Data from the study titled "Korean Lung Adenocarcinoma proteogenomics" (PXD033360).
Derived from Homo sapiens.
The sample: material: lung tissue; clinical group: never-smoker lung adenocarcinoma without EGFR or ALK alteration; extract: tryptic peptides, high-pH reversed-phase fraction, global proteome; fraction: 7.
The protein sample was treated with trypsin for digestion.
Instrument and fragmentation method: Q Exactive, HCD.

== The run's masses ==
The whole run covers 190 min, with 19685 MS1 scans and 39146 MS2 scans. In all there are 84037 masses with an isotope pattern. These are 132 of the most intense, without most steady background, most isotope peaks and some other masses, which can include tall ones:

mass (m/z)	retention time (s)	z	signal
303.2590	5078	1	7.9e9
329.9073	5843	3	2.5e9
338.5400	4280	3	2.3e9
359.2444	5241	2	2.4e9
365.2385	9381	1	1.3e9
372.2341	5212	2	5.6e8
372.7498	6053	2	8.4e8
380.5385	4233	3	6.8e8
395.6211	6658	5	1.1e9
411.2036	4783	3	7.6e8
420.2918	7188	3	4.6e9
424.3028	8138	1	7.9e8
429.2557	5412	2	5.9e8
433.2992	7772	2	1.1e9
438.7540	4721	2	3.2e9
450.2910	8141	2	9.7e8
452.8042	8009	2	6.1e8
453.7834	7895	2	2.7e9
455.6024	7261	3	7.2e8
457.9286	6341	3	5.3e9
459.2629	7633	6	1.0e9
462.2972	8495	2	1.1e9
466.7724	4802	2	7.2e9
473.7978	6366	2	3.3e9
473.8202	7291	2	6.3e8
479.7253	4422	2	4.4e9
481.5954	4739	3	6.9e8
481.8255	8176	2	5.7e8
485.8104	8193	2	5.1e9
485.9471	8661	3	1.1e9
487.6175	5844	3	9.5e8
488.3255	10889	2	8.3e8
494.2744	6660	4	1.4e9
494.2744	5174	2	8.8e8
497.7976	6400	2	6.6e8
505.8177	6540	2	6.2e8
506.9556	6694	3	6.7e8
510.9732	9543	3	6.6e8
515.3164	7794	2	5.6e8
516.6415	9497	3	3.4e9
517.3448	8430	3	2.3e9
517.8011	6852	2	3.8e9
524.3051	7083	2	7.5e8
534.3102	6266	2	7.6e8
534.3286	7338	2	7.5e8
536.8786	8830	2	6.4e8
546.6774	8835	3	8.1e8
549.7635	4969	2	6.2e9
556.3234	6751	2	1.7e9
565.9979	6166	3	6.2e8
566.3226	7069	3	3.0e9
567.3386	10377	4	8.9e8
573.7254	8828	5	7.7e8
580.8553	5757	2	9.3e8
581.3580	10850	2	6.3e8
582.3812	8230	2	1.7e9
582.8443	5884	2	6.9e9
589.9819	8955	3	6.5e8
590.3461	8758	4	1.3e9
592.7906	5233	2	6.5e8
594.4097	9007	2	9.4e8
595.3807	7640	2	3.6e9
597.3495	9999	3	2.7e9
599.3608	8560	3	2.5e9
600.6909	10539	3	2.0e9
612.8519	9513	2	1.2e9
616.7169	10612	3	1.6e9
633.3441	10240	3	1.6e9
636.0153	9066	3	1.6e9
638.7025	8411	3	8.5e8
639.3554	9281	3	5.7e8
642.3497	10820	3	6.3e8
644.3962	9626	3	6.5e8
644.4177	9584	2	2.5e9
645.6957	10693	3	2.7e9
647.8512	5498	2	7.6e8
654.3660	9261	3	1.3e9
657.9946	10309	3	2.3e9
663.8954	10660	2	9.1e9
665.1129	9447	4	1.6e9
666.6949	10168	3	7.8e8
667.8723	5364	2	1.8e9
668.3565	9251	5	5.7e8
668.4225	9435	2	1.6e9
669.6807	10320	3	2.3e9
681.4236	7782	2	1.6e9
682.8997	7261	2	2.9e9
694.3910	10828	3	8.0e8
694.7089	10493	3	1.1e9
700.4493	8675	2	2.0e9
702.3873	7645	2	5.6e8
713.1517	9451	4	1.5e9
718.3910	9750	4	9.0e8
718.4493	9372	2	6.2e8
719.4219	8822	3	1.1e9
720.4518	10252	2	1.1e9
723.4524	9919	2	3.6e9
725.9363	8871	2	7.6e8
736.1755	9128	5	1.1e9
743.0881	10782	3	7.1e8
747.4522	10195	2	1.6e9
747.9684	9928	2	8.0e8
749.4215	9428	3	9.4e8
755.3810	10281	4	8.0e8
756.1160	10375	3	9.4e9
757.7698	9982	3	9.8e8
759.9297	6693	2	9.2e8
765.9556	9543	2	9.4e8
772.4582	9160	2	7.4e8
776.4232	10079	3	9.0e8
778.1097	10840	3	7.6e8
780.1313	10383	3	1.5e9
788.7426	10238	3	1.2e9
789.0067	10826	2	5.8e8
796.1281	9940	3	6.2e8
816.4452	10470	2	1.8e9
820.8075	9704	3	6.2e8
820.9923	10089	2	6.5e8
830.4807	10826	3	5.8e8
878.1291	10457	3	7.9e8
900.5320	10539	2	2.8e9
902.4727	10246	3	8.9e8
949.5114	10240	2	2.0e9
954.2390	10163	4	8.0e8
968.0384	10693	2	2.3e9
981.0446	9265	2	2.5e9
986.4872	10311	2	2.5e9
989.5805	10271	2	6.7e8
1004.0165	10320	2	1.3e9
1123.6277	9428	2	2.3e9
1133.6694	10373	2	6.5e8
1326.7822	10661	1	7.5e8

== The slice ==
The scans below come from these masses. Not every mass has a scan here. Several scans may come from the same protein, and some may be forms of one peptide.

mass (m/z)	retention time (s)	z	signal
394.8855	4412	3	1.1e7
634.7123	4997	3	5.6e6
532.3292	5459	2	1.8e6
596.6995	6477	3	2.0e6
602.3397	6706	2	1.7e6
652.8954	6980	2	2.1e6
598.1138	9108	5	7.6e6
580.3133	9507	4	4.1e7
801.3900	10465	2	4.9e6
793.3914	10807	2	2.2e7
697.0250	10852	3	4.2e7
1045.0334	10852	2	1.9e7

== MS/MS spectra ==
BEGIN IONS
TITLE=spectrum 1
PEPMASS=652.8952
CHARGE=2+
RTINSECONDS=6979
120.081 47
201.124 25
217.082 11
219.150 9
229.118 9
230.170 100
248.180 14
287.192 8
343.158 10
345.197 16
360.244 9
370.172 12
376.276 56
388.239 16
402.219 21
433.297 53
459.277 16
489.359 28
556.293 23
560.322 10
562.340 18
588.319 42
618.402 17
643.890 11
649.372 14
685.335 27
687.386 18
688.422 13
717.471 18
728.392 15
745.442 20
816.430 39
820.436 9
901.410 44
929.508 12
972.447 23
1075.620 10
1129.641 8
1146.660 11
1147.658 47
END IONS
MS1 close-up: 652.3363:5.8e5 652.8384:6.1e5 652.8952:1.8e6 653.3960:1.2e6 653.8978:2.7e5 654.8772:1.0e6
Suggested sequence: [+229.1629]-GTAEVELK[+229.1629]
Reliability: confident, 99%
Source protein: Pyruvate kinase PKM (PKM, P14618)
Identified fragments: 230.170 intact tag | 376.276 y1 | 588.319 b4 | 816.430 b6 | 489.359 y2 | 687.386 b5 | 717.471 y4 | 618.402 y3 | 459.277 b3 | 388.239 b2 | 929.508 b7 | 643.890 p-H2O²⁺ | 560.322 a4 | 360.244 a2 | 287.192 b1

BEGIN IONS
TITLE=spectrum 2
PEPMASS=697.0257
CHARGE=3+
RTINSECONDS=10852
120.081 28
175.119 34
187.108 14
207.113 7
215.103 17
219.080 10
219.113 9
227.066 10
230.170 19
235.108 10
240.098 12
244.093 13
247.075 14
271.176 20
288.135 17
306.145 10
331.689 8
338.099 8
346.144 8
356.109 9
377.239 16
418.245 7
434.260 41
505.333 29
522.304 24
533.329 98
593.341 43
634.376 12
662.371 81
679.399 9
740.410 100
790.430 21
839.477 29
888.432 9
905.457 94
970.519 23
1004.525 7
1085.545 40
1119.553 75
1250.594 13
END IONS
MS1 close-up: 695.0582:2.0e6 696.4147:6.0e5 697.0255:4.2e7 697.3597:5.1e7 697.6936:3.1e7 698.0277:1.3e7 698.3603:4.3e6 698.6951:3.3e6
Suggested sequence: [+229.1629]-FGVEQDVDMVFASFIR
Reliability: confident, 99%
Source protein: Pyruvate kinase PKM (PKM, P14618)
Identified fragments: 740.410 y6 | 533.329 b3 | 905.457 b6 | 662.371 b4 | 1119.553 b8 | 593.341 y5 | 434.260 b2 | 1085.545 y9 | 175.119 y1 | 505.333 a3 | 839.477 y7 | 120.081 imm(F) | 522.304 y4 | 970.519 y8 | 790.430 b5 | 271.176 y2-NH3 | 230.170 intact tag | 288.135 int FAS-H2O | 215.103 int DV | 377.239 b1 | 247.075 int DM | 187.108 int DV-CO | 1250.594 b9 | 244.093 int QD | 634.376 a4 | 306.145 int FAS | 235.108 int SF | 219.080 int DM-CO | 888.432 b6-NH3 | 219.113 int FA | 346.144 int VDM | 207.113 int SF-CO | 418.245 y3-NH3 | 1004.525 b7

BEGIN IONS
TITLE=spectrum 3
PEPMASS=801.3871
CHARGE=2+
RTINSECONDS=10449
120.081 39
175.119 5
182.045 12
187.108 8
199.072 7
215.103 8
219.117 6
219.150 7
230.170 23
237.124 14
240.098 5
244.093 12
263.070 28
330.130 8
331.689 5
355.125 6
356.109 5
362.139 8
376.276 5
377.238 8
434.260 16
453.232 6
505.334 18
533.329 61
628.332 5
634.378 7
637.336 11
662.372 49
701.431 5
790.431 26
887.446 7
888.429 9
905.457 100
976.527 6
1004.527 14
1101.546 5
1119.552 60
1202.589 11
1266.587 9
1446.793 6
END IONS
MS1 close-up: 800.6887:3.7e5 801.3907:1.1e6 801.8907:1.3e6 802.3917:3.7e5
Relative to scan 2, this peptide measures about 487.30 Da lighter. Recurring here: scan 2's b1, b2, b3, b4, b5, b6, b7 and b8.
Suggested sequence: [+229.1629]-FGVEQDVDM[+15.9949]VFA
Reliability: confident, 99%
Source protein: Pyruvate kinase PKM (PKM, P14618)
Identified fragments: 905.457 b6 | 533.329 b3 | 1119.552 b8 | 662.372 b4 | 120.081 imm(F) | 263.070 int DM[+15.9949] | 790.431 b5 | 230.170 intact tag | 505.334 a3 | 434.260 b2 | 1004.527 b7 | 237.124 y2 | 244.093 int QD | 1202.589 b9-CH4SO | 888.429 b6-NH3 | 1266.587 b9 | 362.139 int VDM[+15.9949] | 187.108 int DV-CO | 377.238 b1 | 215.103 int DV | 330.130 int DVD | 887.446 b6-H2O | 634.378 a4 | 976.527 a7 | 1101.546 b8-H2O

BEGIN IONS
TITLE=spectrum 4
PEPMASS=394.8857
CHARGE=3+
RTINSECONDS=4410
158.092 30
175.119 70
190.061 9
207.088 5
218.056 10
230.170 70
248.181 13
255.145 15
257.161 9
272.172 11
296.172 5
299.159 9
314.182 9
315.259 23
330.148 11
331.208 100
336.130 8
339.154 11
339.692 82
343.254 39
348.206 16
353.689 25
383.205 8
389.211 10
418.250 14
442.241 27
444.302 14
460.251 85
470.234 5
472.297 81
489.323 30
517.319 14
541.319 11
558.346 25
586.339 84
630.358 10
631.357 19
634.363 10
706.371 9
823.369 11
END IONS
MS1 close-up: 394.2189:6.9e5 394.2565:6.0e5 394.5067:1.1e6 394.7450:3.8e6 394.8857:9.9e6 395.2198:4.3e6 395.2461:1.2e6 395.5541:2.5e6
Suggested sequence: [+229.1629]-IENHEGVR
Reliability: confident, 99%
Source protein: Pyruvate kinase PKM (PKM, P14618)
Identified fragments: 331.208 y3 | 460.251 y4 | 586.339 b3 | 472.297 b2 | 175.119 y1 | 230.170 intact tag | 343.254 b1 | 158.092 y1-NH3 | 442.241 y4-H2O | 353.689 b4-NH3²⁺ | 558.346 a3 | 315.259 a1 | 444.302 a2 | 823.369 y7-NH3 | 389.211 p-NH3³⁺ | 706.371 b4-NH3 | 257.161 y2-NH3 | 314.182 y3-NH3 | 299.159 y5²⁺

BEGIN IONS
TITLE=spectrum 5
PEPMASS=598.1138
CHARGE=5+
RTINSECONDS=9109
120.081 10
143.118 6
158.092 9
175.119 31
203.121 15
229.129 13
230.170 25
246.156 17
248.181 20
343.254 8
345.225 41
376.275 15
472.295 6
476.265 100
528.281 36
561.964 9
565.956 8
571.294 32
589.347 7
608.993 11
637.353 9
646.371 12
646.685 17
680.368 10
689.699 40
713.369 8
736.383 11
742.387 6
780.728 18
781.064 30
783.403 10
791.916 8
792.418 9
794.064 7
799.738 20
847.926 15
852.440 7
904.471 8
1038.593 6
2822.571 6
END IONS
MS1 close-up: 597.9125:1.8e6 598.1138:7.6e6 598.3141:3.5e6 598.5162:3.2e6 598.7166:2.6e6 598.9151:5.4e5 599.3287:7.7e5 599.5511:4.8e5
Suggested sequence: [+229.1629]-IENHEGVRRFDEILEASDGIMVAR selected as M+1
Reliability: confident, 99%
Source protein: Pyruvate kinase PKM (PKM, P14618)
Identified fragments: 476.265 y4 | 345.225 y3 | 689.699 b15³⁺ | 528.281 b11³⁺ | 571.294 b12³⁺ | 175.119 y1 | 781.064 b18³⁺ M+1 | 230.170 intact tag | 799.738 b19³⁺ | 780.728 b18³⁺ | 646.685 b14³⁺ | 246.156 y2 | 847.926 b12-NH3²⁺ | 229.129 y2-NH3 | 646.371 y6 | 608.993 b13³⁺ | 120.081 imm(F) | 783.403 b11-NH3²⁺ | 158.092 y1-NH3 | 792.418 b11²⁺ M+1 | 904.471 b13-NH3²⁺ | 343.254 b1 | 791.916 b11²⁺ | 852.440 b5 | 589.347 y5 | 472.295 b2 | 742.387 b17³⁺

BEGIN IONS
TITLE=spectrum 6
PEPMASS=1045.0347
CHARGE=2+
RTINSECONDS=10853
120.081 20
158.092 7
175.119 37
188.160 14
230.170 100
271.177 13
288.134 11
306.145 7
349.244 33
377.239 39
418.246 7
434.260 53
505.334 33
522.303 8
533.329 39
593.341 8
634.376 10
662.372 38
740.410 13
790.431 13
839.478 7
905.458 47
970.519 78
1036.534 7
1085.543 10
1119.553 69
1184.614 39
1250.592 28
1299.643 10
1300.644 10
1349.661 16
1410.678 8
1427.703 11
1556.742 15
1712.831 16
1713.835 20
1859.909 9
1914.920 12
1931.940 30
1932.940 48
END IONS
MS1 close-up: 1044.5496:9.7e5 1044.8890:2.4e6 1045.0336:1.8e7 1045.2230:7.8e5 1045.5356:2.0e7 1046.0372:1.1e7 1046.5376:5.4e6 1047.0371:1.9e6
The same neutral mass as scan 2, in a different charge state and at about the same time. Shared peaks include scan 2's b9, y1, y4, y5, y6, y7, y8 and y9.
Suggested sequence: [+229.1629]-FGVEQDVDMVFASFIR
Reliability: confident, 99%
Source protein: Pyruvate kinase PKM (PKM, P14618)
Identified fragments: 230.170 intact tag | 970.519 y8 | 1119.553 b8 | 434.260 b2 | 905.458 b6 | 377.239 b1 | 533.329 b3 | 1184.614 y10 | 662.372 b4 | 175.119 y1 | 349.244 a1 | 505.334 a3 | 1250.592 b9 | 120.081 imm(F) | 1713.835 y15 M+1 | 1712.831 y15 | 1349.661 b10 | 1556.742 y13 | 790.431 b5 | 740.410 y6 | 271.177 y2-NH3 | 288.134 int FAS-H2O | 1427.703 y12 | 1300.644 y11 M+1 | 634.376 a4 | 1299.643 y11 | 1085.543 y9 | 1410.678 y12-NH3 | 522.303 y4 | 593.341 y5 | 839.478 y7 | 418.246 y3-NH3 | 306.145 int FAS | 158.092 y1-NH3

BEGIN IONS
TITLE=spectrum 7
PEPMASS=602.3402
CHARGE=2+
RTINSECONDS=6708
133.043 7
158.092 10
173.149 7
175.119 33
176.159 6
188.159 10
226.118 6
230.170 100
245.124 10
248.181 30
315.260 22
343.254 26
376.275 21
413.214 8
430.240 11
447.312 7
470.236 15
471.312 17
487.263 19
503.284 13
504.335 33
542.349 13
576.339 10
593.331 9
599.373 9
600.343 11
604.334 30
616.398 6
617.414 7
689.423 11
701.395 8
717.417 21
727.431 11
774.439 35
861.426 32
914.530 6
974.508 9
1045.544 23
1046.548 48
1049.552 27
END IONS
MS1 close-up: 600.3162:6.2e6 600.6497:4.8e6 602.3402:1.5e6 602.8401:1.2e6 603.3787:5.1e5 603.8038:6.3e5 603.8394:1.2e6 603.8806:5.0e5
Suggested sequence: [+229.1629]-IC[+57.0215]TIGPASR
Reliability: confident, 99%
Source protein: Pyruvate kinase PKM (PKM, P14618)
Identified fragments: 230.170 intact tag | 774.439 b5 | 175.119 y1 | 861.426 y8 | 604.334 b3 | 343.254 b1 | 315.260 a1 | 717.417 b4 | 487.263 y5 | 470.236 y5-NH3 | 503.284 b2 | 430.240 y4 | 689.423 a4 | 600.343 y6 | 158.092 y1-NH3 | 576.339 a3 | 245.124 y2-NH3 | 593.331 p-H2O²⁺ | 701.395 y7 | 413.214 y4-NH3 | 133.043 imm(C(cam)) | 226.118 int GPA

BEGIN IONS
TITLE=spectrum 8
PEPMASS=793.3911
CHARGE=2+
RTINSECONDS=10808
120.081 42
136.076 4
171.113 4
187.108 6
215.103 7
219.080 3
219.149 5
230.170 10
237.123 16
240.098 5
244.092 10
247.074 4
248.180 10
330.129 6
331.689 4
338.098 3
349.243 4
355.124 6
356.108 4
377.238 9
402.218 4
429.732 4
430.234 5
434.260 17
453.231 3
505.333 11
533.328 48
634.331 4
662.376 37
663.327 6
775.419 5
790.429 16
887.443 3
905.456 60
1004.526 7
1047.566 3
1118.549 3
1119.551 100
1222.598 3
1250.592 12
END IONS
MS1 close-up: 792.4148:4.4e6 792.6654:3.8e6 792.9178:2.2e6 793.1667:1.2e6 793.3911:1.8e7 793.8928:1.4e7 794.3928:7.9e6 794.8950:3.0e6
Compared with scan 3, this peptide measures about 15.99 Da lighter. Recurring here: that scan's b2, b3, b4, b5, b6, b7, b8 and y2. Moved by the same mass: scan 3's b9 to 1250.592.
Suggested sequence: [+229.1629]-FGVEQDVDMVFA
Reliability: confident, 99%
Source protein: Pyruvate kinase PKM (PKM, P14618)
Identified fragments: 1119.551 b8 | 905.456 b6 | 533.328 b3 | 120.081 imm(F) | 662.376 b4 | 434.260 b2 | 237.123 y2 | 790.429 b5 | 1250.592 b9 | 505.333 a3 | 244.092 int QD | 230.170 intact tag | 377.238 b1 | 1004.526 b7 | 215.103 int DV | 330.129 int DVD | 187.108 int DV-CO | 247.074 int DM | 349.243 a1 | 1222.598 a9 | 219.080 int DM-CO | 887.443 b6-H2O

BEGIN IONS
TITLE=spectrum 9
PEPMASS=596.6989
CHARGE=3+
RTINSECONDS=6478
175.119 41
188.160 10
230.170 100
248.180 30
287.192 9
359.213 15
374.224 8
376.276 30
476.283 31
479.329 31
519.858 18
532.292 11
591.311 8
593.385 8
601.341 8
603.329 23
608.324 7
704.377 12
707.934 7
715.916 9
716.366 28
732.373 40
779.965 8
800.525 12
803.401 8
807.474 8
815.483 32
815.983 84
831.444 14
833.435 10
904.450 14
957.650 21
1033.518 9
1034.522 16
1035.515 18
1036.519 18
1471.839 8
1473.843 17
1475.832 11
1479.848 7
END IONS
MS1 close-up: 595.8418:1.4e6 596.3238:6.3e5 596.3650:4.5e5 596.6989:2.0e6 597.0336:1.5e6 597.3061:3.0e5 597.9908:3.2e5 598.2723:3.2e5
Suggested sequence: [+229.1629]-GSGTAEVE[-18.0106]LK[+229.1629]K[+229.1629]
Reliability: probable, 90%
Source protein: Pyruvate kinase PKM (PKM, P14618)
Identified fragments: 230.170 intact tag | 732.373 b6 | 479.329 y4²⁺ | 376.276 y1 | 603.329 b5 | 957.650 y4 | 519.858 y5-H2O²⁺ | 831.444 b7 | 704.377 a6 | 532.292 b4 | 287.192 b1 | 374.224 b2 | 593.385 y6²⁺ | 707.934 y9²⁺

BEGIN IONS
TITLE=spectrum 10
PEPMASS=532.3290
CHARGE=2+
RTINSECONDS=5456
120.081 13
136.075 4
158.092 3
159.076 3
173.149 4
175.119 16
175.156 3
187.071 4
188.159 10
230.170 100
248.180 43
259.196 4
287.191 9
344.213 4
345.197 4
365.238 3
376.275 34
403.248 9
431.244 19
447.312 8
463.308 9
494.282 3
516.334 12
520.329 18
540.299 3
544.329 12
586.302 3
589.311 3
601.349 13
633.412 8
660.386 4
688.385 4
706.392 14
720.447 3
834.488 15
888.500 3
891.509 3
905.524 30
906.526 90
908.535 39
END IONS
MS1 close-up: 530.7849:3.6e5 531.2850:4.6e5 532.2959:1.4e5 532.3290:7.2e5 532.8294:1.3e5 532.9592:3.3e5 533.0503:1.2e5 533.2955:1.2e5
Suggested sequence: [+229.1629]-GGSLGSK[+229.1629]
Reliability: confident, 99%
Source protein: Pyruvate kinase PKM (PKM, P14618)
Identified fragments: 230.170 intact tag | 376.275 y1 | 431.244 b3 | 520.329 y3 | 601.349 b5 | 516.334 a4 | 544.329 b4 | 463.308 y2 | 287.191 b1 | 403.248 a3 | 633.412 y4 | 660.386 a6 | 344.213 b2 | 688.385 b6 | 259.196 a1 | 720.447 y5

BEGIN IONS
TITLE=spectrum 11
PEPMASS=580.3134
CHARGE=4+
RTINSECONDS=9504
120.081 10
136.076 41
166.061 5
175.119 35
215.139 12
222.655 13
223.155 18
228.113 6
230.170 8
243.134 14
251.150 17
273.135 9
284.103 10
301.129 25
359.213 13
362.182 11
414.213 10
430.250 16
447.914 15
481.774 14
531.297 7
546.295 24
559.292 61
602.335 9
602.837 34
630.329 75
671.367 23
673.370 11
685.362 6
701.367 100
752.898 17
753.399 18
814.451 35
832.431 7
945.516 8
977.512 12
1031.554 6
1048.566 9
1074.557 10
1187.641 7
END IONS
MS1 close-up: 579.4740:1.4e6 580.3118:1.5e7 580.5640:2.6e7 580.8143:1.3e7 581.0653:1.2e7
Suggested sequence: [+229.1629]-EAEAAIYHLQ[+0.9840]LFEELRR
Reliability: confident, 99%
Source protein: Pyruvate kinase PKM (PKM, P14618)
Identified fragments: 701.367 b5 | 630.329 b4 | 559.292 b3 | 136.076 imm(Y) | 814.451 b6 | 175.119 y1 | 602.837 y9²⁺ | 301.129 int YH | 546.295 y8²⁺ | 671.367 y10²⁺ | 223.155 int HL-CO | 753.399 y11²⁺ M+1 | 251.150 int HL | 752.898 y11²⁺ | 430.250 b2 | 447.914 y10³⁺ | 481.774 y7²⁺ | 243.134 int LQ[+0.9840] | 222.655 y3²⁺ | 359.213 b1 | 215.139 int LQ[+0.9840]-CO | 977.512 b7 | 673.370 a5 | 120.081 imm(F) | 1074.557 y8-NH3 | 414.213 int IYH | 273.135 int YH-CO | 602.335 a4 | 230.170 intact tag | 945.516 y7-NH3 | 531.297 a3 | 832.431 y6-NH3 | 1187.641 y9-NH3 | 685.362 y5-NH3

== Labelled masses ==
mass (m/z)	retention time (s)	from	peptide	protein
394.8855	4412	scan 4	[+229.1629]-IENHEGVR	PKM
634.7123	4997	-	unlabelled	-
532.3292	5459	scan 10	[+229.1629]-GGSLGSK[+229.1629]	PKM
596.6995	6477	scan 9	[+229.1629]-GSGTAEVE[-18.0106]LK[+229.1629]K[+229.1629]	PKM
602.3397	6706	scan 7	[+229.1629]-IC[+57.0215]TIGPASR	PKM
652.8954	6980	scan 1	[+229.1629]-GTAEVELK[+229.1629]	PKM
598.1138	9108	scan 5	[+229.1629]-IENHEGVRRFDEILEASDGIMVAR selected as M+1	PKM
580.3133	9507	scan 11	[+229.1629]-EAEAAIYHLQ[+0.9840]LFEELRR	PKM
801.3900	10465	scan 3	[+229.1629]-FGVEQDVDM[+15.9949]VFA	PKM
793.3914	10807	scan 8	[+229.1629]-FGVEQDVDMVFA	PKM
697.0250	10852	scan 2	[+229.1629]-FGVEQDVDMVFASFIR	PKM
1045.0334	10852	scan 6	[+229.1629]-FGVEQDVDMVFASFIR	PKM

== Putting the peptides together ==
- Scans 1, 2, 3, 4, 5, 6, 7, 8, 9, 10 and 11: 9 peptides of Pyruvate kinase PKM (PKM, P14618). These scans cover residues 48-56, 126-136, 200-206, 231-246, 271-294 and 384-400 of its 531 residues.